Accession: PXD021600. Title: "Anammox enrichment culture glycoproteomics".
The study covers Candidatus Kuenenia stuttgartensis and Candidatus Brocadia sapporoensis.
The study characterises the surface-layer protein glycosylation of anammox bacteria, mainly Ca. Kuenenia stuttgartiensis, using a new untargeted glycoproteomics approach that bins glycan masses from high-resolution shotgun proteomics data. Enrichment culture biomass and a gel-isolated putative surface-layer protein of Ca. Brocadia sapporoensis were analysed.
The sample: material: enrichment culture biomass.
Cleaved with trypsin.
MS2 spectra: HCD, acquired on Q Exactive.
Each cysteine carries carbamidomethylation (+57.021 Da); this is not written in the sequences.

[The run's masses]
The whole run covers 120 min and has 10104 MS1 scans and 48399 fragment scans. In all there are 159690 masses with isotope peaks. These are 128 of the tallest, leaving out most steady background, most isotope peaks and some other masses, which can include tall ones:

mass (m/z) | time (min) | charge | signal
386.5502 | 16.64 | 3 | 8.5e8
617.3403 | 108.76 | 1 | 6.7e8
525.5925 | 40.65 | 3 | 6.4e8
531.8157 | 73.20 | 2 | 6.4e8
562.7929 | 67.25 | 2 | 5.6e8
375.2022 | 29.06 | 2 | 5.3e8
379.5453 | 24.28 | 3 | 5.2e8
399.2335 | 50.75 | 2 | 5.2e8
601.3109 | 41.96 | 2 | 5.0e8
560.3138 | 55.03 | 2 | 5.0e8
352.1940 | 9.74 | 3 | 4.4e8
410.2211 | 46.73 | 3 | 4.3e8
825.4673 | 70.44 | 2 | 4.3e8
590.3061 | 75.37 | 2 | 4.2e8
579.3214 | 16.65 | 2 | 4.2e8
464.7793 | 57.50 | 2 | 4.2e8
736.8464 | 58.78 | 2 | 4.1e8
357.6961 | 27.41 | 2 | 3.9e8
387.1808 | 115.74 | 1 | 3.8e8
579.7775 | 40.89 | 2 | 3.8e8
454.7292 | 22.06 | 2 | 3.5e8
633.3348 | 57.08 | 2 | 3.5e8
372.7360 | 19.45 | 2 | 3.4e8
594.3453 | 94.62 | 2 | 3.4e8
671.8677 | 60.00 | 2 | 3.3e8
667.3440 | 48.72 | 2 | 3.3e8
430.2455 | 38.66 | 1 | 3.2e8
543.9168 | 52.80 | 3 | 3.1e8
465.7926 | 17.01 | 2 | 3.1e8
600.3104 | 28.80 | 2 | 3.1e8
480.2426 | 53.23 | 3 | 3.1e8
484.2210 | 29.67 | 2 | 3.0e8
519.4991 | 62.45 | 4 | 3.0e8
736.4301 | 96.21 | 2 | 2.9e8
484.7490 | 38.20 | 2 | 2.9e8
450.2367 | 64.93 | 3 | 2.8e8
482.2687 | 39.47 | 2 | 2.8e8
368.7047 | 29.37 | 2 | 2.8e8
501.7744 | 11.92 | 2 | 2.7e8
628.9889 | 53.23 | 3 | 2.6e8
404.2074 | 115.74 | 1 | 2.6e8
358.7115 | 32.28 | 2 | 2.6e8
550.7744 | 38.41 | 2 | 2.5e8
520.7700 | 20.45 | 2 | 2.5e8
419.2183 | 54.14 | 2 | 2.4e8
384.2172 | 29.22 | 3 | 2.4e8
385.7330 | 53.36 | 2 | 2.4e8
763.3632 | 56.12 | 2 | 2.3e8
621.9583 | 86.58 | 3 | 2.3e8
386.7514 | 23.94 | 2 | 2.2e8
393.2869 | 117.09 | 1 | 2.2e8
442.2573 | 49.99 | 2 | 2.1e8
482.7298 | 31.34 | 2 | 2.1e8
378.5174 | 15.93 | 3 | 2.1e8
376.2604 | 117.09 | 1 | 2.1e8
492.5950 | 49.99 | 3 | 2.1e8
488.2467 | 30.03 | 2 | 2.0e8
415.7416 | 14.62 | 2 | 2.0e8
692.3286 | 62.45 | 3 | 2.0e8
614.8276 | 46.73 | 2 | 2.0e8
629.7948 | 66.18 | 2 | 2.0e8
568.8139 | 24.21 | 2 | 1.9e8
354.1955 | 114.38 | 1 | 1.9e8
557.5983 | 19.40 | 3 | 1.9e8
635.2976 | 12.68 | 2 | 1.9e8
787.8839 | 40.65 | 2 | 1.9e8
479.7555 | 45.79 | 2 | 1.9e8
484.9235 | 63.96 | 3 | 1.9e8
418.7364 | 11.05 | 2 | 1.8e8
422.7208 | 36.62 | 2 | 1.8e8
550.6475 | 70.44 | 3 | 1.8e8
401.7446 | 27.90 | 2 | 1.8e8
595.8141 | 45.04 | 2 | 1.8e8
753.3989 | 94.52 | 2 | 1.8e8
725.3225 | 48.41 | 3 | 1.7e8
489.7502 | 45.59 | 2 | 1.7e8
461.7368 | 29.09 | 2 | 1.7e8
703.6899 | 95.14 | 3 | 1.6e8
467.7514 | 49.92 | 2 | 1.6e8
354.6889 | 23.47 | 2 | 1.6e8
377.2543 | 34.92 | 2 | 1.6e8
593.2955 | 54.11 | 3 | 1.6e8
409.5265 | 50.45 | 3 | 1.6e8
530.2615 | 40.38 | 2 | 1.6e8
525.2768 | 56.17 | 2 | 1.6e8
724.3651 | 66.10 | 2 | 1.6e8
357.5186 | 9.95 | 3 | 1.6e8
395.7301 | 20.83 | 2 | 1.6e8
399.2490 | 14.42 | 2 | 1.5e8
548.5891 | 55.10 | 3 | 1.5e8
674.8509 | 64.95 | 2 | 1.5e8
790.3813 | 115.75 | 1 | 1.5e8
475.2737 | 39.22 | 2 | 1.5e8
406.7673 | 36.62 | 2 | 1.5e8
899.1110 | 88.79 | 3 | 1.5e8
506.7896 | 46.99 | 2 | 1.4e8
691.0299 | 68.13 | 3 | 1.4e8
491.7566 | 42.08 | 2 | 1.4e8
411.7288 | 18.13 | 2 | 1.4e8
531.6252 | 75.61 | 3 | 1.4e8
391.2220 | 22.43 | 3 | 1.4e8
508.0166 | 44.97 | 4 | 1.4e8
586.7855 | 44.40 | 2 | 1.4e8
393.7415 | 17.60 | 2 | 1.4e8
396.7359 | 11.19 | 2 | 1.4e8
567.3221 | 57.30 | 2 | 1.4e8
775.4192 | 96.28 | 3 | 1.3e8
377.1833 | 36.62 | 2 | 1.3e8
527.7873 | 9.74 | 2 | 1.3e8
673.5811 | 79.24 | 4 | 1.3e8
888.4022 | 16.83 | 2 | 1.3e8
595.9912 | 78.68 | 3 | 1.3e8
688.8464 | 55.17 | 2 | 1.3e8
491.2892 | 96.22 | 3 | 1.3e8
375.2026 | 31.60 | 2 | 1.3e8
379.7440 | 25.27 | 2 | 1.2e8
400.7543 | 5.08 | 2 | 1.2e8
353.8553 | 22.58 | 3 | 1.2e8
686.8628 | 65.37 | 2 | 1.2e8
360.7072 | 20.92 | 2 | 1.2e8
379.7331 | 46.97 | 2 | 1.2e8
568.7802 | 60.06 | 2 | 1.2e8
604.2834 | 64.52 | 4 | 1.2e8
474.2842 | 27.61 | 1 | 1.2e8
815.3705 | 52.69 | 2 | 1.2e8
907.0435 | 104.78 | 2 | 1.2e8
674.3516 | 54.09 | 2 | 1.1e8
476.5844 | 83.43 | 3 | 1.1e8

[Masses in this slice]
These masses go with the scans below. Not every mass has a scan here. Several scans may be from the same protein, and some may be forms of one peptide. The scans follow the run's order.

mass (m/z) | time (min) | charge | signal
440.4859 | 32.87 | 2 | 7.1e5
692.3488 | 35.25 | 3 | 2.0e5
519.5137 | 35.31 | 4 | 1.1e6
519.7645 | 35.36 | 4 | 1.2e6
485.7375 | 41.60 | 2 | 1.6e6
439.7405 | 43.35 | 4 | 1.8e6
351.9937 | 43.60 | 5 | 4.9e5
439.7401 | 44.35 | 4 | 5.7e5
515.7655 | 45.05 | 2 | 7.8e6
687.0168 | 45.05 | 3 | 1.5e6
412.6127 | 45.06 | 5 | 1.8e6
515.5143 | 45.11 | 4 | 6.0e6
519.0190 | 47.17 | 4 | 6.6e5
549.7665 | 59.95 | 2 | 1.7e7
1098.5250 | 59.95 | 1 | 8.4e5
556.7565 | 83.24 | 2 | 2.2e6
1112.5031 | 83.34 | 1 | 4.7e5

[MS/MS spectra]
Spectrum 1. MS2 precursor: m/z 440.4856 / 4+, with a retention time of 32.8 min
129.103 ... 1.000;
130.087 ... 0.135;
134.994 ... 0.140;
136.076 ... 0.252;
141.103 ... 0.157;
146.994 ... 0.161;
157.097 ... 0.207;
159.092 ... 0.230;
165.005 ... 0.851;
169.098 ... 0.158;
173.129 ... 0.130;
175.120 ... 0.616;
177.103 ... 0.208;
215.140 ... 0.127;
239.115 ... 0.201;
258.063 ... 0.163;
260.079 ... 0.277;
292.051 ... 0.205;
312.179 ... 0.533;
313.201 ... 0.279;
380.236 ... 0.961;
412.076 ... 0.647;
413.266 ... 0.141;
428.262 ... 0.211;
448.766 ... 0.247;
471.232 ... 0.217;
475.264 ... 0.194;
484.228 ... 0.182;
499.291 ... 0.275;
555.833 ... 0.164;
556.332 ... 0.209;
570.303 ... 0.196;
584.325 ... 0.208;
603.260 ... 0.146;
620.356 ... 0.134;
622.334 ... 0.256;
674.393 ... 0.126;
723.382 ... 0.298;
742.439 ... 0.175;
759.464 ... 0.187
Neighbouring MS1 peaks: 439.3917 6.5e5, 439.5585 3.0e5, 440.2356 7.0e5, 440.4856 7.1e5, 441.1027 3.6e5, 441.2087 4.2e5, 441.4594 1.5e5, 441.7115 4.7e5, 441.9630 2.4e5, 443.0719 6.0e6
Top candidate: KGM(+15.99)DAELTHPAIFRR selected as M+1 (90%)
From: Putative PQQ biosynthesis protein C (pqqC, Q1PYI1, Kuenenia stuttgartiensis)
Fragment ions:
129.103 ... 1.000 "?";
130.087 ... 0.135 "?";
134.994 ... 0.140 "?";
136.076 ... 0.252 "?";
141.103 ... 0.157 "?";
146.994 ... 0.161 "?";
157.097 ... 0.207 "?";
159.092 ... 0.230 "?";
165.005 ... 0.851 "?";
169.098 ... 0.158 "b2-NH3";
173.129 ... 0.130 "?";
175.120 ... 0.616 "y1";
177.103 ... 0.208 "?";
215.140 ... 0.127 "?";
239.115 ... 0.201 "?";
258.063 ... 0.163 "?";
260.079 ... 0.277 "?";
292.051 ... 0.205 "?";
312.179 ... 0.533 "?";
313.201 ... 0.279 "?";
380.236 ... 0.961 "y6(2+)";
412.076 ... 0.647 "?";
413.266 ... 0.141 "?";
428.262 ... 0.211 "?";
448.766 ... 0.247 "y7(2+)";
471.232 ... 0.217 "?";
475.264 ... 0.194 "?";
484.228 ... 0.182 "?";
499.291 ... 0.275 "y8(2+)";
555.833 ... 0.164 "y9(2+)";
556.332 ... 0.209 "y9(2+) isotope";
570.303 ... 0.196 "?";
584.325 ... 0.208 "?";
603.260 ... 0.146 "?";
620.356 ... 0.134 "y10(2+)";
622.334 ... 0.256 "?";
674.393 ... 0.126 "?";
723.382 ... 0.298 "?";
742.439 ... 0.175 "y6-NH3";
759.464 ... 0.187 "y6"

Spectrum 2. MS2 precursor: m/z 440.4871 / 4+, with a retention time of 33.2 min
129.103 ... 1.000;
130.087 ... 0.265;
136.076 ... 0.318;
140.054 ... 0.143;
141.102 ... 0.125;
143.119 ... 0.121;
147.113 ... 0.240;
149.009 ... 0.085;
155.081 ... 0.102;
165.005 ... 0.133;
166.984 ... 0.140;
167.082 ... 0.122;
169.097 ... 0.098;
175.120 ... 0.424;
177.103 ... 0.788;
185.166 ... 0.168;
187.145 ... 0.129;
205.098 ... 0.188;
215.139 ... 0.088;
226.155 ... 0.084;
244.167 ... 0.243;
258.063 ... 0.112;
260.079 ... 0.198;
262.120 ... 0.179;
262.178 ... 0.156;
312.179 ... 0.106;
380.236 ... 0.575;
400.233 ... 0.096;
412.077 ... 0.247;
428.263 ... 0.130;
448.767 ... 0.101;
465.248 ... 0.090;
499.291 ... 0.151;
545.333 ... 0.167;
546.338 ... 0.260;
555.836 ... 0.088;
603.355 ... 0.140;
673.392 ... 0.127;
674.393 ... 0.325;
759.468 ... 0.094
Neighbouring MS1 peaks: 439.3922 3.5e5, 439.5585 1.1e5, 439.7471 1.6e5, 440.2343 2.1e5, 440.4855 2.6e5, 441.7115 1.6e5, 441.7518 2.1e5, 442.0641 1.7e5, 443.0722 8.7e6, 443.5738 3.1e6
Top candidate: KGM(+15.99)DAELTHPAIFRR selected as M+1 (90%)
From: Putative PQQ biosynthesis protein C (pqqC, Q1PYI1, Kuenenia stuttgartiensis)
Fragment ions:
129.103 ... 1.000 "?";
130.087 ... 0.265 "?";
136.076 ... 0.318 "?";
140.054 ... 0.143 "?";
141.102 ... 0.125 "?";
143.119 ... 0.121 "?";
147.113 ... 0.240 "?";
149.009 ... 0.085 "?";
155.081 ... 0.102 "?";
165.005 ... 0.133 "?";
166.984 ... 0.140 "?";
167.082 ... 0.122 "b3(2+)";
169.097 ... 0.098 "b2-NH3";
175.120 ... 0.424 "y1";
177.103 ... 0.788 "?";
185.166 ... 0.168 "?";
187.145 ... 0.129 "?";
205.098 ... 0.188 "?";
215.139 ... 0.088 "?";
226.155 ... 0.084 "?";
244.167 ... 0.243 "?";
258.063 ... 0.112 "?";
260.079 ... 0.198 "?";
262.120 ... 0.179 "?";
262.178 ... 0.156 "?";
312.179 ... 0.106 "?";
380.236 ... 0.575 "y6(2+)";
400.233 ... 0.096 "?";
412.077 ... 0.247 "?";
428.263 ... 0.130 "?";
448.767 ... 0.101 "y7(2+)";
465.248 ... 0.090 "?";
499.291 ... 0.151 "y8(2+)";
545.333 ... 0.167 "?";
546.338 ... 0.260 "?";
555.836 ... 0.088 "y9(2+)";
603.355 ... 0.140 "?";
673.392 ... 0.127 "?";
674.393 ... 0.325 "?";
759.468 ... 0.094 "y6"

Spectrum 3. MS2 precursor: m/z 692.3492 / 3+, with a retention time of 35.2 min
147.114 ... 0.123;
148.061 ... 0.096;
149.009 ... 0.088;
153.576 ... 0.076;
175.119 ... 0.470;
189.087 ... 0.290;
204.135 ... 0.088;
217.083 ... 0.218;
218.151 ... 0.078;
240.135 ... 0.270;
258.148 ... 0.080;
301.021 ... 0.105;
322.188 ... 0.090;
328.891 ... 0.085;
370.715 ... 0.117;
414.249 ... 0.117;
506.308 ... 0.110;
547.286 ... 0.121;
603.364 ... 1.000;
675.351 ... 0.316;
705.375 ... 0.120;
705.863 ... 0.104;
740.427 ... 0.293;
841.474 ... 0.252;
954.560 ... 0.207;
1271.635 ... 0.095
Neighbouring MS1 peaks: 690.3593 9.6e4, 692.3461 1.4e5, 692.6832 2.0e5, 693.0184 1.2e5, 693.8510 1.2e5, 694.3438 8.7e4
Top candidate: SEEKKGM(+15.99)DAELTHPAIFR (90%)
From: Putative PQQ biosynthesis protein C (pqqC, Q1PYI1, Kuenenia stuttgartiensis)
Fragment ions:
147.114 ... 0.123 "?";
148.061 ... 0.096 "?";
149.009 ... 0.088 "?";
153.576 ... 0.076 "?";
175.119 ... 0.470 "y1";
189.087 ... 0.290 "a2";
204.135 ... 0.088 "?";
217.083 ... 0.218 "b2";
218.151 ... 0.078 "?";
240.135 ... 0.270 "EK-H2O internal";
258.148 ... 0.080 "EK internal";
301.021 ... 0.105 "?";
322.188 ... 0.090 "y2";
328.891 ... 0.085 "?";
370.715 ... 0.117 "y6(2+)";
414.249 ... 0.117 "?";
506.308 ... 0.110 "y4";
547.286 ... 0.121 "?";
603.364 ... 1.000 "y5";
675.351 ... 0.316 "?";
705.375 ... 0.120 "?";
705.863 ... 0.104 "?";
740.427 ... 0.293 "y6";
841.474 ... 0.252 "y7";
954.560 ... 0.207 "y8";
1271.635 ... 0.095 "?"

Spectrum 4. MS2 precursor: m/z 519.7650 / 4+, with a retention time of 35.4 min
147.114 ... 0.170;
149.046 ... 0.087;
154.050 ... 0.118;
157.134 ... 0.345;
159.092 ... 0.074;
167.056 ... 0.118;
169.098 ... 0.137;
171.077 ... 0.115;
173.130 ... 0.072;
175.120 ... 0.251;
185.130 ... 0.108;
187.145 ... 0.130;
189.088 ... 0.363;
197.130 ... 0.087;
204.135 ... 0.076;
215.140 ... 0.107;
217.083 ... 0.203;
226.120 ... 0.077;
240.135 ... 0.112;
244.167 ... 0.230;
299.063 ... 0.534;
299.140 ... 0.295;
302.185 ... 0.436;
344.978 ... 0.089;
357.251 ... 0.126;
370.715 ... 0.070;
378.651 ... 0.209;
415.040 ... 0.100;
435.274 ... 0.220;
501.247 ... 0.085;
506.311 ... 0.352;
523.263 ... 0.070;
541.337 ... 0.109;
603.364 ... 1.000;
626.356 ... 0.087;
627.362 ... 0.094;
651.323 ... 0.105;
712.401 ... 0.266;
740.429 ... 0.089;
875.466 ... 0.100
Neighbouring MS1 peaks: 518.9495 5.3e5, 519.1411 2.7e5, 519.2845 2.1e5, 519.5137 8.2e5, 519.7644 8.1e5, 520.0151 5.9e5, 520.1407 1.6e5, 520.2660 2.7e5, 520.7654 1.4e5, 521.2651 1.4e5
Top candidate: SEEKKGM(+15.99)DAELTHPAIFR selected as M+1 (90%)
From: Putative PQQ biosynthesis protein C (pqqC, Q1PYI1, Kuenenia stuttgartiensis)
Fragment ions:
147.114 ... 0.170 "?";
149.046 ... 0.087 "?";
154.050 ... 0.118 "?";
157.134 ... 0.345 "AI-CO internal";
159.092 ... 0.074 "?";
167.056 ... 0.118 "?";
169.098 ... 0.137 "PA internal";
171.077 ... 0.115 "?";
173.130 ... 0.072 "?";
175.120 ... 0.251 "y1";
185.130 ... 0.108 "AI internal";
187.145 ... 0.130 "LT-CO internal";
189.088 ... 0.363 "a2";
197.130 ... 0.087 "LT-H2O internal";
204.135 ... 0.076 "?";
215.140 ... 0.107 "LT internal";
217.083 ... 0.203 "b2";
226.120 ... 0.077 "?";
240.135 ... 0.112 "?";
244.167 ... 0.230 "?";
299.063 ... 0.534 "?";
299.140 ... 0.295 "?";
302.185 ... 0.436 "y5(2+)";
344.978 ... 0.089 "?";
357.251 ... 0.126 "?";
370.715 ... 0.070 "y6(2+)";
378.651 ... 0.209 "?";
415.040 ... 0.100 "?";
435.274 ... 0.220 "y3";
501.247 ... 0.085 "?";
506.311 ... 0.352 "y4";
523.263 ... 0.070 "?";
541.337 ... 0.109 "?";
603.364 ... 1.000 "y5";
626.356 ... 0.087 "?";
627.362 ... 0.094 "?";
651.323 ... 0.105 "?";
712.401 ... 0.266 "?";
740.429 ... 0.089 "y6";
875.466 ... 0.100 "?"

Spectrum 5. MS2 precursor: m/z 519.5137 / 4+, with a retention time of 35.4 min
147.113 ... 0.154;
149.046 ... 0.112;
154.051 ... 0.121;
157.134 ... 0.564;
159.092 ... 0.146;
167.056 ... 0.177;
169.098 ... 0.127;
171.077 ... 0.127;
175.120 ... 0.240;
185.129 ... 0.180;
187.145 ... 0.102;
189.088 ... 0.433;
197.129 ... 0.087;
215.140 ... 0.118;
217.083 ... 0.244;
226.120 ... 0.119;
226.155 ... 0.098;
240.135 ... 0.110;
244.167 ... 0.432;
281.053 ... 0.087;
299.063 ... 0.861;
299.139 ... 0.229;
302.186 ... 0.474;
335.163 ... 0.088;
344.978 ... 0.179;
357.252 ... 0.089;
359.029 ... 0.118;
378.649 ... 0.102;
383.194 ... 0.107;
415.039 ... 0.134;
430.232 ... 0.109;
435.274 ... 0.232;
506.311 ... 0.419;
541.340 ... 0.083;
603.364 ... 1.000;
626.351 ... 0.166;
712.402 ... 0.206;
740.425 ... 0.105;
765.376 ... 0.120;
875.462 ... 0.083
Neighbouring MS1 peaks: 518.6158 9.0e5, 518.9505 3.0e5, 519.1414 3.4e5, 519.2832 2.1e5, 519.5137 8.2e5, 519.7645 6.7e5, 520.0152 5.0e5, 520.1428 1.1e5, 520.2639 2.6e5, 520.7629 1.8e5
The same neutral mass as scan 3, at another charge and at about the same time. The peaks in common include that scan's b2, y1, y4, y5 and y6.
Top candidate: SEEKKGM(+15.99)DAELTHPAIFR (90%)
From: Putative PQQ biosynthesis protein C (pqqC, Q1PYI1, Kuenenia stuttgartiensis)
Fragment ions:
147.113 ... 0.154 "?";
149.046 ... 0.112 "?";
154.051 ... 0.121 "?";
157.134 ... 0.564 "?";
159.092 ... 0.146 "?";
167.056 ... 0.177 "?";
169.098 ... 0.127 "?";
171.077 ... 0.127 "?";
175.120 ... 0.240 "y1";
185.129 ... 0.180 "?";
187.145 ... 0.102 "?";
189.088 ... 0.433 "a2";
197.129 ... 0.087 "?";
215.140 ... 0.118 "?";
217.083 ... 0.244 "b2";
226.120 ... 0.119 "?";
226.155 ... 0.098 "?";
240.135 ... 0.110 "?";
244.167 ... 0.432 "?";
281.053 ... 0.087 "?";
299.063 ... 0.861 "?";
299.139 ... 0.229 "?";
302.186 ... 0.474 "y5(2+)";
335.163 ... 0.088 "?";
344.978 ... 0.179 "?";
357.252 ... 0.089 "?";
359.029 ... 0.118 "?";
378.649 ... 0.102 "?";
383.194 ... 0.107 "?";
415.039 ... 0.134 "?";
430.232 ... 0.109 "?";
435.274 ... 0.232 "y3";
506.311 ... 0.419 "y4";
541.340 ... 0.083 "?";
603.364 ... 1.000 "y5";
626.351 ... 0.166 "?";
712.402 ... 0.206 "?";
740.425 ... 0.105 "y6";
765.376 ... 0.120 "?";
875.462 ... 0.083 "?"

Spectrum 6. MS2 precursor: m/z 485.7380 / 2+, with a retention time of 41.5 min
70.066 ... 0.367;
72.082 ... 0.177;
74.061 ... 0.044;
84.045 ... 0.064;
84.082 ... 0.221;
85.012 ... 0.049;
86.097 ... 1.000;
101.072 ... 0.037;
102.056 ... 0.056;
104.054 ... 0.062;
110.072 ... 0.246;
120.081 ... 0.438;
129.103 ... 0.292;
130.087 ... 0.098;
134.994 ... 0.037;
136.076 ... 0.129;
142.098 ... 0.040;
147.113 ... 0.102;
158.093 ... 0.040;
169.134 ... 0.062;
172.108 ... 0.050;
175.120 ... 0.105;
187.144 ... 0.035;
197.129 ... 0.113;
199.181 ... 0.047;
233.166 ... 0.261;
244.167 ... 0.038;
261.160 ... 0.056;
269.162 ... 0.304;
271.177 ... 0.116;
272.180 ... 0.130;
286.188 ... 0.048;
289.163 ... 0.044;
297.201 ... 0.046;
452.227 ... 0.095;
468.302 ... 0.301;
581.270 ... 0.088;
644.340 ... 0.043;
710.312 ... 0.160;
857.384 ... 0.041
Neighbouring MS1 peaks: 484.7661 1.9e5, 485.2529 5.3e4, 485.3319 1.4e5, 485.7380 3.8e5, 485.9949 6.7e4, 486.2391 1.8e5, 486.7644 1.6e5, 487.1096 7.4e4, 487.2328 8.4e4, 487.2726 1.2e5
Top candidate: LFEEYGGR (95%)
From: Putative PQQ biosynthesis protein C (pqqC, Q1PYI1, Kuenenia stuttgartiensis)
Fragment ions:
70.066 ... 0.367 "?";
72.082 ... 0.177 "?";
74.061 ... 0.044 "?";
84.045 ... 0.064 "E-H2O immonium";
84.082 ... 0.221 "?";
85.012 ... 0.049 "?";
86.097 ... 1.000 "L/I immonium";
101.072 ... 0.037 "?";
102.056 ... 0.056 "E immonium";
104.054 ... 0.062 "?";
110.072 ... 0.246 "?";
120.081 ... 0.438 "F immonium";
129.103 ... 0.292 "?";
130.087 ... 0.098 "?";
134.994 ... 0.037 "?";
136.076 ... 0.129 "Y immonium";
142.098 ... 0.040 "?";
147.113 ... 0.102 "?";
158.093 ... 0.040 "y1-NH3";
169.134 ... 0.062 "?";
172.108 ... 0.050 "?";
175.120 ... 0.105 "y1";
187.144 ... 0.035 "?";
197.129 ... 0.113 "?";
199.181 ... 0.047 "?";
233.166 ... 0.261 "a2";
244.167 ... 0.038 "?";
261.160 ... 0.056 "b2";
269.162 ... 0.304 "?";
271.177 ... 0.116 "?";
272.180 ... 0.130 "?";
286.188 ... 0.048 "?";
289.163 ... 0.044 "y3";
297.201 ... 0.046 "?";
452.227 ... 0.095 "y4";
468.302 ... 0.301 "?";
581.270 ... 0.088 "y5";
644.340 ... 0.043 "?";
710.312 ... 0.160 "y6";
857.384 ... 0.041 "y7"

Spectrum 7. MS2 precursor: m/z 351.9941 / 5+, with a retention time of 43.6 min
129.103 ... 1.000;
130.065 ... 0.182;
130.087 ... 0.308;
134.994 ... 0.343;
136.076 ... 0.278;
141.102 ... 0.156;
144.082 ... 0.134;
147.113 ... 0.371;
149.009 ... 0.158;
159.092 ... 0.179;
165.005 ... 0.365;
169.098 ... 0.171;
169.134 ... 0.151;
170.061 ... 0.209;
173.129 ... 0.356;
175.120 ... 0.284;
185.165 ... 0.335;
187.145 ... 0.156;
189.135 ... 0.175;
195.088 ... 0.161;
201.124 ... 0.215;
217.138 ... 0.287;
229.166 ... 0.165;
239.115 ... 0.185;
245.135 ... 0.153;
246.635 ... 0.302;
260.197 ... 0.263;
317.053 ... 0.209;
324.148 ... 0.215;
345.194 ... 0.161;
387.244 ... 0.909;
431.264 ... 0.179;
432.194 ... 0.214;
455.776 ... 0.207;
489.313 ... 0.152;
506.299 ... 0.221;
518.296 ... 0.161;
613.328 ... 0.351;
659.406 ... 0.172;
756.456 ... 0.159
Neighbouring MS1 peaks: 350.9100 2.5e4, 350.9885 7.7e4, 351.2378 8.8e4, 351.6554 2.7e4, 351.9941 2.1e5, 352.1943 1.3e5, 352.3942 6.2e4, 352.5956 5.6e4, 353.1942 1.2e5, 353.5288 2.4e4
Top candidate: KGMDAELTHPAIFR(+14.02)R (35%)
From: Putative PQQ biosynthesis protein C (pqqC, Q1PYI1, Kuenenia stuttgartiensis), if the peptide is right
Fragment ions:
129.103 ... 1.000 "?";
130.065 ... 0.182 "?";
130.087 ... 0.308 "?";
134.994 ... 0.343 "?";
136.076 ... 0.278 "?";
141.102 ... 0.156 "?";
144.082 ... 0.134 "?";
147.113 ... 0.371 "?";
149.009 ... 0.158 "?";
159.092 ... 0.179 "?";
165.005 ... 0.365 "?";
169.098 ... 0.171 "b2-NH3";
169.134 ... 0.151 "?";
170.061 ... 0.209 "?";
173.129 ... 0.356 "?";
175.120 ... 0.284 "y1";
185.165 ... 0.335 "?";
187.145 ... 0.156 "?";
189.135 ... 0.175 "?";
195.088 ... 0.161 "?";
201.124 ... 0.215 "?";
217.138 ... 0.287 "?";
229.166 ... 0.165 "?";
239.115 ... 0.185 "?";
245.135 ... 0.153 "?";
246.635 ... 0.302 "?";
260.197 ... 0.263 "?";
317.053 ... 0.209 "?";
324.148 ... 0.215 "?";
345.194 ... 0.161 "?";
387.244 ... 0.909 "y6(2+)";
431.264 ... 0.179 "?";
432.194 ... 0.214 "b4";
455.776 ... 0.207 "y7(2+)";
489.313 ... 0.152 "?";
506.299 ... 0.221 "y8(2+)";
518.296 ... 0.161 "?";
613.328 ... 0.351 "?";
659.406 ... 0.172 "y5-NH3";
756.456 ... 0.159 "y6-NH3"

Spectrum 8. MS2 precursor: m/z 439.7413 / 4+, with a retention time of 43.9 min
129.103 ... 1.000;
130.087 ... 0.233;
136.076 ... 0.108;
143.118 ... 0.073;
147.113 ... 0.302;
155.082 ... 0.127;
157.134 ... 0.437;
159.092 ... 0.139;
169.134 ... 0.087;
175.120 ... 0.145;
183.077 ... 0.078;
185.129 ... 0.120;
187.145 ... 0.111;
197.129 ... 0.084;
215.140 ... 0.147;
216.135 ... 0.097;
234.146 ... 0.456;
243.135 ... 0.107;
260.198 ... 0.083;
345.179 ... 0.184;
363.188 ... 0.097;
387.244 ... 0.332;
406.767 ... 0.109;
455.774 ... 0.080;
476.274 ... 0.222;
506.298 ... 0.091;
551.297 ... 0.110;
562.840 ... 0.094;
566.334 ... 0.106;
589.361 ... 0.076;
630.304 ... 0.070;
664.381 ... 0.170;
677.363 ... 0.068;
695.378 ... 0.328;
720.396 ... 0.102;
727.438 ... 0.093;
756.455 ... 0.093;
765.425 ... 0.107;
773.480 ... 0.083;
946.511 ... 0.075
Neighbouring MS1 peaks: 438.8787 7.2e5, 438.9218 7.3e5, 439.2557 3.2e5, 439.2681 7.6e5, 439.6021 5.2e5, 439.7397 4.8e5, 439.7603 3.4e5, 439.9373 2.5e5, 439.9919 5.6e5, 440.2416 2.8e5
Top candidate: KGMDAELTHPAIFR(+14.02)R (35%)
From: Putative PQQ biosynthesis protein C (pqqC, Q1PYI1, Kuenenia stuttgartiensis), if the peptide is right
Fragment ions:
129.103 ... 1.000 "?";
130.087 ... 0.233 "?";
136.076 ... 0.108 "?";
143.118 ... 0.073 "?";
147.113 ... 0.302 "?";
155.082 ... 0.127 "?";
157.134 ... 0.437 "?";
159.092 ... 0.139 "?";
169.134 ... 0.087 "?";
175.120 ... 0.145 "y1";
183.077 ... 0.078 "?";
185.129 ... 0.120 "?";
187.145 ... 0.111 "?";
197.129 ... 0.084 "?";
215.140 ... 0.147 "?";
216.135 ... 0.097 "?";
234.146 ... 0.456 "?";
243.135 ... 0.107 "?";
260.198 ... 0.083 "?";
345.179 ... 0.184 "?";
363.188 ... 0.097 "?";
387.244 ... 0.332 "y6(2+)";
406.767 ... 0.109 "?";
455.774 ... 0.080 "y7(2+)";
476.274 ... 0.222 "?";
506.298 ... 0.091 "y8(2+)";
551.297 ... 0.110 "?";
562.840 ... 0.094 "y9(2+)";
566.334 ... 0.106 "?";
589.361 ... 0.076 "?";
630.304 ... 0.070 "?";
664.381 ... 0.170 "?";
677.363 ... 0.068 "?";
695.378 ... 0.328 "?";
720.396 ... 0.102 "y12(2+)";
727.438 ... 0.093 "?";
756.455 ... 0.093 "y6-NH3";
765.425 ... 0.107 "?";
773.480 ... 0.083 "y6";
946.511 ... 0.075 "?"

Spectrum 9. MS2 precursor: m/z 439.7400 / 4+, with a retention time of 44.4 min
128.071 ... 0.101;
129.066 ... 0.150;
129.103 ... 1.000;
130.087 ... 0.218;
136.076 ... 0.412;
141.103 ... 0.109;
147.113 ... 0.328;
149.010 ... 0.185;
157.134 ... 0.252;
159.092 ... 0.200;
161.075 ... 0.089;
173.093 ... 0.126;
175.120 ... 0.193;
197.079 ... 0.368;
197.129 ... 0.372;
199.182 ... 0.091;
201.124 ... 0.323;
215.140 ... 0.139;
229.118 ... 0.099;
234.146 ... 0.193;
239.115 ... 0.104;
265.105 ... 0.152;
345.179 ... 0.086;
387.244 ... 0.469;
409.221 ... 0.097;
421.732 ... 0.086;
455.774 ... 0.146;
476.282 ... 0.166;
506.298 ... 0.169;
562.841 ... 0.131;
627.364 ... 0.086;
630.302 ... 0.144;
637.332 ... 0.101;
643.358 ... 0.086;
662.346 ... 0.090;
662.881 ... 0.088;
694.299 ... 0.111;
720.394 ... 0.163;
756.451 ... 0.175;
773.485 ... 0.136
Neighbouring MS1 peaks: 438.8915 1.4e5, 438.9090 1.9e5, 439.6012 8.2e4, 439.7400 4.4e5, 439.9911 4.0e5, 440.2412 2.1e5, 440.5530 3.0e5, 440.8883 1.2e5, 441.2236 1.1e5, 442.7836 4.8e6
Top candidate: KGMDAELTHPAIFR(+14.02)R (80%)
From: Putative PQQ biosynthesis protein C (pqqC, Q1PYI1, Kuenenia stuttgartiensis), if the peptide is right
Fragment ions:
128.071 ... 0.101 "?";
129.066 ... 0.150 "?";
129.103 ... 1.000 "?";
130.087 ... 0.218 "?";
136.076 ... 0.412 "?";
141.103 ... 0.109 "?";
147.113 ... 0.328 "?";
149.010 ... 0.185 "?";
157.134 ... 0.252 "?";
159.092 ... 0.200 "?";
161.075 ... 0.089 "?";
173.093 ... 0.126 "?";
175.120 ... 0.193 "y1";
197.079 ... 0.368 "?";
197.129 ... 0.372 "?";
199.182 ... 0.091 "?";
201.124 ... 0.323 "?";
215.140 ... 0.139 "?";
229.118 ... 0.099 "?";
234.146 ... 0.193 "?";
239.115 ... 0.104 "?";
265.105 ... 0.152 "?";
345.179 ... 0.086 "?";
387.244 ... 0.469 "y6(2+)";
409.221 ... 0.097 "?";
421.732 ... 0.086 "?";
455.774 ... 0.146 "y7(2+)";
476.282 ... 0.166 "?";
506.298 ... 0.169 "y8(2+)";
562.841 ... 0.131 "y9(2+)";
627.364 ... 0.086 "y10(2+)";
630.302 ... 0.144 "?";
637.332 ... 0.101 "?";
643.358 ... 0.086 "?";
662.346 ... 0.090 "?";
662.881 ... 0.088 "y11(2+)";
694.299 ... 0.111 "?";
720.394 ... 0.163 "y12(2+)";
756.451 ... 0.175 "y6-NH3";
773.485 ... 0.136 "y6"

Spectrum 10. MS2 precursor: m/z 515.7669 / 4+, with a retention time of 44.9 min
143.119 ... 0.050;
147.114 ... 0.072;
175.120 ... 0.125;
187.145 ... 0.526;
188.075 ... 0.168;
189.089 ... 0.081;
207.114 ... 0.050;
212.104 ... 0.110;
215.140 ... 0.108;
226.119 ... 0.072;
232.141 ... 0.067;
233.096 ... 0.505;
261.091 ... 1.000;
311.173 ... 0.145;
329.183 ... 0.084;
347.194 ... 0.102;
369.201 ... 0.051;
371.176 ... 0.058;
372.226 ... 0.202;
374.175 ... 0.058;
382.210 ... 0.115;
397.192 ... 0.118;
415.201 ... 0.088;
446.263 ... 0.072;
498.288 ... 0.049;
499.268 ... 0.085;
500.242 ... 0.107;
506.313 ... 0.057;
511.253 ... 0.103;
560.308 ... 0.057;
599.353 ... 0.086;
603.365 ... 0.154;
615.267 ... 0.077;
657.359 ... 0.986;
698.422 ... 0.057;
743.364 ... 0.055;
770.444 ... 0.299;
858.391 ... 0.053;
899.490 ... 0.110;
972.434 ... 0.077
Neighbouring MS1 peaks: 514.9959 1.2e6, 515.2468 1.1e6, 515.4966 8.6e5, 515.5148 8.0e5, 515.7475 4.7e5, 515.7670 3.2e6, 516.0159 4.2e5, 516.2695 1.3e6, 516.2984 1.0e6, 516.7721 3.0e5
Top candidate: SEEKKGMDAELTHPAIFR selected as M+1 (60%)
From: Putative PQQ biosynthesis protein C (pqqC, Q1PYI1, Kuenenia stuttgartiensis), if the peptide is right
Fragment ions:
143.119 ... 0.050 "?";
147.114 ... 0.072 "?";
175.120 ... 0.125 "y1";
187.145 ... 0.526 "?";
188.075 ... 0.168 "?";
189.089 ... 0.081 "a2";
207.114 ... 0.050 "?";
212.104 ... 0.110 "?";
215.140 ... 0.108 "?";
226.119 ... 0.072 "?";
232.141 ... 0.067 "?";
233.096 ... 0.505 "?";
261.091 ... 1.000 "?";
311.173 ... 0.145 "?";
329.183 ... 0.084 "?";
347.194 ... 0.102 "?";
369.201 ... 0.051 "?";
371.176 ... 0.058 "?";
372.226 ... 0.202 "?";
374.175 ... 0.058 "?";
382.210 ... 0.115 "?";
397.192 ... 0.118 "?";
415.201 ... 0.088 "?";
446.263 ... 0.072 "?";
498.288 ... 0.049 "?";
499.268 ... 0.085 "?";
500.242 ... 0.107 "?";
506.313 ... 0.057 "y4";
511.253 ... 0.103 "prec-NH3(4+)";
560.308 ... 0.057 "?";
599.353 ... 0.086 "?";
603.365 ... 0.154 "y5";
615.267 ... 0.077 "?";
657.359 ... 0.986 "?";
698.422 ... 0.057 "?";
743.364 ... 0.055 "?";
770.444 ... 0.299 "?";
858.391 ... 0.053 "?";
899.490 ... 0.110 "?";
972.434 ... 0.077 "?"

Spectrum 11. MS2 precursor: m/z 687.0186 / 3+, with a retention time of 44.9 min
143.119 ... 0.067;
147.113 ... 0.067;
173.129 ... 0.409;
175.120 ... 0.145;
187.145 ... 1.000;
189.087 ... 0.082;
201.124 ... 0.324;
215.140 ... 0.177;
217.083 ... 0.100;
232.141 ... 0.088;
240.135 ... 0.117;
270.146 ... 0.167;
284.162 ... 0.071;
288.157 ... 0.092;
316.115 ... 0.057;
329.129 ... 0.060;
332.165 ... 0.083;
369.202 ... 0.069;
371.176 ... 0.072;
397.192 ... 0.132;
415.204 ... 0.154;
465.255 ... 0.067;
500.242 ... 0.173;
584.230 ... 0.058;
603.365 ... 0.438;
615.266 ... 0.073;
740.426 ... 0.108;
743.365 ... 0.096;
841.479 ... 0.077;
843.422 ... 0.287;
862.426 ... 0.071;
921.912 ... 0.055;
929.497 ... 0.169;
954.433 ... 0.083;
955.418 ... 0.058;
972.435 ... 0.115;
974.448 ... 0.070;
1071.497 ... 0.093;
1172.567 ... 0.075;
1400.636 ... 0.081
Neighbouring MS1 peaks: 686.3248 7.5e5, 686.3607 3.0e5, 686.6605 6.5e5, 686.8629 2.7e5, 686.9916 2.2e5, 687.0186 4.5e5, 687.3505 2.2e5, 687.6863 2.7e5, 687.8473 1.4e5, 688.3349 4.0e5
Relative to scan 5, this peptide measures about 15.99 Da lighter. Recurring here: that scan's b2, y1, y5 and y6.
Top candidate: SEEKKGMDAELTHPAIFR (90%)
From: Putative PQQ biosynthesis protein C (pqqC, Q1PYI1, Kuenenia stuttgartiensis)
Fragment ions:
143.119 ... 0.067 "?";
147.113 ... 0.067 "?";
173.129 ... 0.409 "?";
175.120 ... 0.145 "y1";
187.145 ... 1.000 "?";
189.087 ... 0.082 "a2";
201.124 ... 0.324 "?";
215.140 ... 0.177 "?";
217.083 ... 0.100 "b2";
232.141 ... 0.088 "?";
240.135 ... 0.117 "?";
270.146 ... 0.167 "?";
284.162 ... 0.071 "?";
288.157 ... 0.092 "?";
316.115 ... 0.057 "?";
329.129 ... 0.060 "?";
332.165 ... 0.083 "?";
369.202 ... 0.069 "?";
371.176 ... 0.072 "?";
397.192 ... 0.132 "?";
415.204 ... 0.154 "?";
465.255 ... 0.067 "?";
500.242 ... 0.173 "?";
584.230 ... 0.058 "?";
603.365 ... 0.438 "y5";
615.266 ... 0.073 "?";
740.426 ... 0.108 "y6";
743.365 ... 0.096 "?";
841.479 ... 0.077 "y7";
843.422 ... 0.287 "?";
862.426 ... 0.071 "?";
921.912 ... 0.055 "?";
929.497 ... 0.169 "?";
954.433 ... 0.083 "?";
955.418 ... 0.058 "?";
972.435 ... 0.115 "?";
974.448 ... 0.070 "?";
1071.497 ... 0.093 "?";
1172.567 ... 0.075 "?";
1400.636 ... 0.081 "?"

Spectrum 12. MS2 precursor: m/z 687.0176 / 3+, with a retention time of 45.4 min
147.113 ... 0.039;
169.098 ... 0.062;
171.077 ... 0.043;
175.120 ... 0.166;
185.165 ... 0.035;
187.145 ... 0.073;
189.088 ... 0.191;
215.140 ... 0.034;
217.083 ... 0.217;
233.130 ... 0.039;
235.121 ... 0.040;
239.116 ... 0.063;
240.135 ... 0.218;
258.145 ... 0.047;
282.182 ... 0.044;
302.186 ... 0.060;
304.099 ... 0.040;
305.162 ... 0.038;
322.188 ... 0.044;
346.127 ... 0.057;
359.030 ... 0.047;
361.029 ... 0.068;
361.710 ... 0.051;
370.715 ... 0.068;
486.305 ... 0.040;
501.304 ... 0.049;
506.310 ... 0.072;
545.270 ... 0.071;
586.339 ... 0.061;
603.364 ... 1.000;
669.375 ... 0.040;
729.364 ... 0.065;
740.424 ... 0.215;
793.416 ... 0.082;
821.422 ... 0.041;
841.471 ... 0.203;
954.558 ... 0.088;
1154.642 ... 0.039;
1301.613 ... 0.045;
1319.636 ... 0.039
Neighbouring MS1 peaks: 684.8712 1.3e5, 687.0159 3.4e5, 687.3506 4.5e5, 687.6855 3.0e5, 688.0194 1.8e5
The same precursor as scan 11 and at about the same time. The peaks in common include scan 11's b2, y1, y5, y6 and y7.
Top candidate: SEEKKGMDAELTHPAIFR (99%)
From: Putative PQQ biosynthesis protein C (pqqC, Q1PYI1, Kuenenia stuttgartiensis)
Fragment ions:
147.113 ... 0.039 "?";
169.098 ... 0.062 "PA internal";
171.077 ... 0.043 "?";
175.120 ... 0.166 "y1";
185.165 ... 0.035 "?";
187.145 ... 0.073 "LT-CO internal";
189.088 ... 0.191 "a2";
215.140 ... 0.034 "LT internal";
217.083 ... 0.217 "b2";
233.130 ... 0.039 "?";
235.121 ... 0.040 "HP internal";
239.116 ... 0.063 "TH internal";
240.135 ... 0.218 "EK-H2O internal";
258.145 ... 0.047 "EK internal";
282.182 ... 0.044 "PAI internal";
302.186 ... 0.060 "y5(2+)";
304.099 ... 0.040 "GMD internal";
305.162 ... 0.038 "y2-NH3";
322.188 ... 0.044 "y2";
346.127 ... 0.057 "b3";
359.030 ... 0.047 "?";
361.029 ... 0.068 "?";
361.710 ... 0.051 "?";
370.715 ... 0.068 "y6(2+)";
486.305 ... 0.040 "?";
501.304 ... 0.049 "?";
506.310 ... 0.072 "y4";
545.270 ... 0.071 "?";
586.339 ... 0.061 "y5-NH3";
603.364 ... 1.000 "y5";
669.375 ... 0.040 "?";
729.364 ... 0.065 "y13(2+)";
740.424 ... 0.215 "y6";
793.416 ... 0.082 "y14(2+)";
821.422 ... 0.041 "?";
841.471 ... 0.203 "y7";
954.558 ... 0.088 "y8";
1154.642 ... 0.039 "y10";
1301.613 ... 0.045 "b12-H2O";
1319.636 ... 0.039 "?"

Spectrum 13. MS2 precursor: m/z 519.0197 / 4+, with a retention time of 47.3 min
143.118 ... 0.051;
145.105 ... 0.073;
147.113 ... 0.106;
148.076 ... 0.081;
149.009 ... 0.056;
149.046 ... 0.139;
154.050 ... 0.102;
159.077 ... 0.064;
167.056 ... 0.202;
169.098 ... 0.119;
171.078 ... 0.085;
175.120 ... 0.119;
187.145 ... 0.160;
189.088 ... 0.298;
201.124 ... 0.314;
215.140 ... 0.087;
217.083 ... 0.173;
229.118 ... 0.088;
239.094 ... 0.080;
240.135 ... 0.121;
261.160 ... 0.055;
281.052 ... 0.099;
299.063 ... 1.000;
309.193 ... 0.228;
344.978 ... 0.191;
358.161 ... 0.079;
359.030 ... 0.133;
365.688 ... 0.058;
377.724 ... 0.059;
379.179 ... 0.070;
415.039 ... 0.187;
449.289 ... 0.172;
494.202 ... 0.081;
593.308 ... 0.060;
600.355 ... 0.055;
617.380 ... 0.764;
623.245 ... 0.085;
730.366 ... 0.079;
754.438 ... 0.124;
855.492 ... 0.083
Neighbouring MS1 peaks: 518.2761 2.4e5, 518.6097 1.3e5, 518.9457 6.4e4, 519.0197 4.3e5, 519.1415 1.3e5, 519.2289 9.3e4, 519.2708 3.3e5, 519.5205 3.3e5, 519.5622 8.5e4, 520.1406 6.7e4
Top candidate: SEEKKGMDAELTHPAIFR(+14.02) (30%)
From: Putative PQQ biosynthesis protein C (pqqC, Q1PYI1, Kuenenia stuttgartiensis), if the peptide is right
Fragment ions:
143.118 ... 0.051 "?";
145.105 ... 0.073 "?";
147.113 ... 0.106 "?";
148.076 ... 0.081 "?";
149.009 ... 0.056 "?";
149.046 ... 0.139 "?";
154.050 ... 0.102 "?";
159.077 ... 0.064 "?";
167.056 ... 0.202 "?";
169.098 ... 0.119 "?";
171.078 ... 0.085 "?";
175.120 ... 0.119 "?";
187.145 ... 0.160 "?";
189.088 ... 0.298 "a2";
201.124 ... 0.314 "?";
215.140 ... 0.087 "?";
217.083 ... 0.173 "b2";
229.118 ... 0.088 "?";
239.094 ... 0.080 "?";
240.135 ... 0.121 "?";
261.160 ... 0.055 "?";
281.052 ... 0.099 "?";
299.063 ... 1.000 "?";
309.193 ... 0.228 "y5(2+)";
344.978 ... 0.191 "?";
358.161 ... 0.079 "?";
359.030 ... 0.133 "?";
365.688 ... 0.058 "?";
377.724 ... 0.059 "y6(2+)";
379.179 ... 0.070 "?";
415.039 ... 0.187 "?";
449.289 ... 0.172 "y3";
494.202 ... 0.081 "?";
593.308 ... 0.060 "?";
600.355 ... 0.055 "y5-NH3";
617.380 ... 0.764 "y5";
623.245 ... 0.085 "?";
730.366 ... 0.079 "?";
754.438 ... 0.124 "y6";
855.492 ... 0.083 "y7"

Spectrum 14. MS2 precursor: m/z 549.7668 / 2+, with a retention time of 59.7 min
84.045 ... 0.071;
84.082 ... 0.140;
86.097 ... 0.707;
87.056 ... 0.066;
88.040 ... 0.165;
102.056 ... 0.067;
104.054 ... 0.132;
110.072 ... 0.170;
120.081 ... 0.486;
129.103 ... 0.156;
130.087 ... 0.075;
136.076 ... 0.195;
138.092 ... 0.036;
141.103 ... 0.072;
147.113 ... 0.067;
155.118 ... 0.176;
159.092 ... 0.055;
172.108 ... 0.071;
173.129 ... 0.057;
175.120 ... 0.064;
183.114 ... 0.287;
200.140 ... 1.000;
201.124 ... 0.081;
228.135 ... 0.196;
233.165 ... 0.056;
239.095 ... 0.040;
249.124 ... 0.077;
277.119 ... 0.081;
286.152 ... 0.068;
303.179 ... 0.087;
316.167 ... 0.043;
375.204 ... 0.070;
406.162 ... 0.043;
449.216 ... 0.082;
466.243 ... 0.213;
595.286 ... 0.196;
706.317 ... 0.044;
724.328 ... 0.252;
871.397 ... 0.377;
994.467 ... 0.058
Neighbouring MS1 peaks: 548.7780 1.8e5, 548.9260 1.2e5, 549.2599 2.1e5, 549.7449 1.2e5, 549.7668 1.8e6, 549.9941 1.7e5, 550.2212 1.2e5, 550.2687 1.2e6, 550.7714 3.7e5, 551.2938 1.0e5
Top candidate: NLFEEYGGR(+14.02) (75%)
From: Putative PQQ biosynthesis protein C (pqqC, Q1PYI1, Kuenenia stuttgartiensis), if the peptide is right
Fragment ions:
84.045 ... 0.071 "E-H2O immonium";
84.082 ... 0.140 "?";
86.097 ... 0.707 "L/I immonium";
87.056 ... 0.066 "a1";
88.040 ... 0.165 "?";
102.056 ... 0.067 "E immonium";
104.054 ... 0.132 "?";
110.072 ... 0.170 "?";
120.081 ... 0.486 "F immonium";
129.103 ... 0.156 "?";
130.087 ... 0.075 "?";
136.076 ... 0.195 "Y immonium";
138.092 ... 0.036 "?";
141.103 ... 0.072 "?";
147.113 ... 0.067 "?";
155.118 ... 0.176 "?";
159.092 ... 0.055 "?";
172.108 ... 0.071 "y1-NH3";
173.129 ... 0.057 "?";
175.120 ... 0.064 "?";
183.114 ... 0.287 "?";
200.140 ... 1.000 "a2";
201.124 ... 0.081 "?";
228.135 ... 0.196 "b2";
233.165 ... 0.056 "?";
239.095 ... 0.040 "?";
249.124 ... 0.077 "FE-CO internal";
277.119 ... 0.081 "FE internal";
286.152 ... 0.068 "y3-NH3";
303.179 ... 0.087 "y3";
316.167 ... 0.043 "?";
375.204 ... 0.070 "b3";
406.162 ... 0.043 "FEE internal";
449.216 ... 0.082 "y4-NH3";
466.243 ... 0.213 "y4";
595.286 ... 0.196 "y5";
706.317 ... 0.044 "y6-H2O";
724.328 ... 0.252 "y6";
871.397 ... 0.377 "y7";
994.467 ... 0.058 "?"

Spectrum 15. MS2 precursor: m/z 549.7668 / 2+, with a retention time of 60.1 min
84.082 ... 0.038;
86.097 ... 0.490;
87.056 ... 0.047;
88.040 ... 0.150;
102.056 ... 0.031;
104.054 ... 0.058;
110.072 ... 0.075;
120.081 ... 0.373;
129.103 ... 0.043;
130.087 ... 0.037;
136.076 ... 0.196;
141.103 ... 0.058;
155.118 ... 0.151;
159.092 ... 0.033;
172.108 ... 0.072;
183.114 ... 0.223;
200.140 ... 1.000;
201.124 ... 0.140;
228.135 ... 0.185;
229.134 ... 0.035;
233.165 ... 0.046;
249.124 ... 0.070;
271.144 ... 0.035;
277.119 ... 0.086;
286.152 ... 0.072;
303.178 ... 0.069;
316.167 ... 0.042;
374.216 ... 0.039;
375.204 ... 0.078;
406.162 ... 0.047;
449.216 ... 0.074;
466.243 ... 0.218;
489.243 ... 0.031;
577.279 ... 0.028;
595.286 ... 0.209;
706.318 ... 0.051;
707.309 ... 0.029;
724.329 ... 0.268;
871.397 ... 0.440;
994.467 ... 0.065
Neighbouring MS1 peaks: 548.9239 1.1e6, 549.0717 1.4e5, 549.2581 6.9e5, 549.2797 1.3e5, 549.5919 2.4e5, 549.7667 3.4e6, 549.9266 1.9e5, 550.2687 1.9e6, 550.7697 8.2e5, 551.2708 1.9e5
Top candidate: NLFEEYGGR(+14.02) (90%)
From: Putative PQQ biosynthesis protein C (pqqC, Q1PYI1, Kuenenia stuttgartiensis)
Fragment ions:
84.082 ... 0.038 "?";
86.097 ... 0.490 "L/I immonium";
87.056 ... 0.047 "a1";
88.040 ... 0.150 "?";
102.056 ... 0.031 "E immonium";
104.054 ... 0.058 "?";
110.072 ... 0.075 "?";
120.081 ... 0.373 "F immonium";
129.103 ... 0.043 "?";
130.087 ... 0.037 "?";
136.076 ... 0.196 "Y immonium";
141.103 ... 0.058 "?";
155.118 ... 0.151 "?";
159.092 ... 0.033 "?";
172.108 ... 0.072 "y1-NH3";
183.114 ... 0.223 "?";
200.140 ... 1.000 "a2";
201.124 ... 0.140 "?";
228.135 ... 0.185 "b2";
229.134 ... 0.035 "?";
233.165 ... 0.046 "?";
249.124 ... 0.070 "FE-CO internal";
271.144 ... 0.035 "?";
277.119 ... 0.086 "FE internal";
286.152 ... 0.072 "y3-NH3";
303.178 ... 0.069 "y3";
316.167 ... 0.042 "?";
374.216 ... 0.039 "?";
375.204 ... 0.078 "b3";
406.162 ... 0.047 "FEE internal";
449.216 ... 0.074 "y4-NH3";
466.243 ... 0.218 "y4";
489.243 ... 0.031 "?";
577.279 ... 0.028 "y5-H2O";
595.286 ... 0.209 "y5";
706.318 ... 0.051 "y6-H2O";
707.309 ... 0.029 "?";
724.329 ... 0.268 "y6";
871.397 ... 0.440 "y7";
994.467 ... 0.065 "?"

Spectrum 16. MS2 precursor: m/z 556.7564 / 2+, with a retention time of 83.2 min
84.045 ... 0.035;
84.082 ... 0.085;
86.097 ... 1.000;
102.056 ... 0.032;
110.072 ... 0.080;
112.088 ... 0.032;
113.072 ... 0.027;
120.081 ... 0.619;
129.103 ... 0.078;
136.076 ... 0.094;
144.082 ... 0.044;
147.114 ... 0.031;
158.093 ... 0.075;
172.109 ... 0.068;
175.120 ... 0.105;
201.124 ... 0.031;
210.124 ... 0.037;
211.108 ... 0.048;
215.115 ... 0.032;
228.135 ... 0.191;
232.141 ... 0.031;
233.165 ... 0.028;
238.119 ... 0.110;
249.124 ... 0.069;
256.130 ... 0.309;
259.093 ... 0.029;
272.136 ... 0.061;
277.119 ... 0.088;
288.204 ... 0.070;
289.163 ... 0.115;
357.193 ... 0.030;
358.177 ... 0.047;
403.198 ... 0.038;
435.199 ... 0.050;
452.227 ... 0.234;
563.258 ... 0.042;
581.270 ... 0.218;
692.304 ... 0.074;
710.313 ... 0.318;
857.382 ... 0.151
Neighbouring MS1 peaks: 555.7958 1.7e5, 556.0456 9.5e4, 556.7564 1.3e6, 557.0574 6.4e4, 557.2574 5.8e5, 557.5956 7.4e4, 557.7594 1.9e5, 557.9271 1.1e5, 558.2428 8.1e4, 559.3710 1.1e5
Against scan 6, this peptide measures about 142.04 Da heavier. Recurring here: that scan's y1, y3, y4, y5, y6 and y7. Moved by the same mass: scan 6's b2 to 403.198 (b3 here).
Top candidate: (+27.99)-NLFEEYGGR (90%)
From: Putative PQQ biosynthesis protein C (pqqC, Q1PYI1, Kuenenia stuttgartiensis)
Fragment ions:
84.045 ... 0.035 "E-H2O immonium";
84.082 ... 0.085 "?";
86.097 ... 1.000 "L/I immonium";
102.056 ... 0.032 "E immonium";
110.072 ... 0.080 "?";
112.088 ... 0.032 "R-NH3 immonium";
113.072 ... 0.027 "?";
120.081 ... 0.619 "F immonium";
129.103 ... 0.078 "?";
136.076 ... 0.094 "Y immonium";
144.082 ... 0.044 "?";
147.114 ... 0.031 "?";
158.093 ... 0.075 "y1-NH3";
172.109 ... 0.068 "?";
175.120 ... 0.105 "y1";
201.124 ... 0.031 "?";
210.124 ... 0.037 "?";
211.108 ... 0.048 "?";
215.115 ... 0.032 "y2-NH3";
228.135 ... 0.191 "a2";
232.141 ... 0.031 "y2";
233.165 ... 0.028 "?";
238.119 ... 0.110 "b2-H2O";
249.124 ... 0.069 "FE-CO internal";
256.130 ... 0.309 "b2";
259.093 ... 0.029 "EE internal";
272.136 ... 0.061 "y3-NH3";
277.119 ... 0.088 "FE internal";
288.204 ... 0.070 "?";
289.163 ... 0.115 "y3";
357.193 ... 0.030 "?";
358.177 ... 0.047 "?";
403.198 ... 0.038 "b3";
435.199 ... 0.050 "y4-NH3";
452.227 ... 0.234 "y4";
563.258 ... 0.042 "y5-H2O";
581.270 ... 0.218 "y5";
692.304 ... 0.074 "y6-H2O";
710.313 ... 0.318 "y6";
857.382 ... 0.151 "y7"

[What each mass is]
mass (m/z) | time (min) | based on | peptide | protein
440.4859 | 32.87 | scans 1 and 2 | KGM(+15.99)DAELTHPAIFRR selected as M+1 | pqqC
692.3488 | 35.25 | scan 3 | SEEKKGM(+15.99)DAELTHPAIFR | pqqC
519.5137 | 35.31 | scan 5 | SEEKKGM(+15.99)DAELTHPAIFR | pqqC
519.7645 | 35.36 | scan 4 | SEEKKGM(+15.99)DAELTHPAIFR selected as M+1 | pqqC
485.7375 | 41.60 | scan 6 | LFEEYGGR | pqqC
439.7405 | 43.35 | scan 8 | KGMDAELTHPAIFR(+14.02)R (only a guess) | pqqC, if the peptide is right
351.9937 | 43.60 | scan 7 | KGMDAELTHPAIFR(+14.02)R (only a guess) | pqqC, if the peptide is right
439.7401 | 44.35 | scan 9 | KGMDAELTHPAIFR(+14.02)R (uncertain) | pqqC, if the peptide is right
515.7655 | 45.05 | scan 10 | SEEKKGMDAELTHPAIFR selected as M+1 (uncertain) | pqqC, if the peptide is right
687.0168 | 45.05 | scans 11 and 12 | SEEKKGMDAELTHPAIFR | pqqC
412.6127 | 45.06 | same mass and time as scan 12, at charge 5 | SEEKKGMDAELTHPAIFR | pqqC
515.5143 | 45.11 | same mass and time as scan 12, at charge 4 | SEEKKGMDAELTHPAIFR | pqqC
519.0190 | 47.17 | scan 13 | SEEKKGMDAELTHPAIFR(+14.02) (only a guess) | pqqC, if the peptide is right
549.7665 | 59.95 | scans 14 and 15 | NLFEEYGGR(+14.02) | pqqC
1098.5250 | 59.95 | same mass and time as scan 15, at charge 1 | NLFEEYGGR(+14.02) | pqqC
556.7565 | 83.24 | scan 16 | (+27.99)-NLFEEYGGR | pqqC
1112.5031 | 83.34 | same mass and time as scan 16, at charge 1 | (+27.99)-NLFEEYGGR | pqqC

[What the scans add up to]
- Scans 1, 2, 3, 4, 5, 6, 11, 12, 15 and 16: 4 peptides of Putative PQQ biosynthesis protein C (pqqC, Q1PYI1, Kuenenia stuttgartiensis). These scans cover residues 77-104 of its 236 residues. Scans 7, 8, 9, 10, 13 and 14 may belong here too.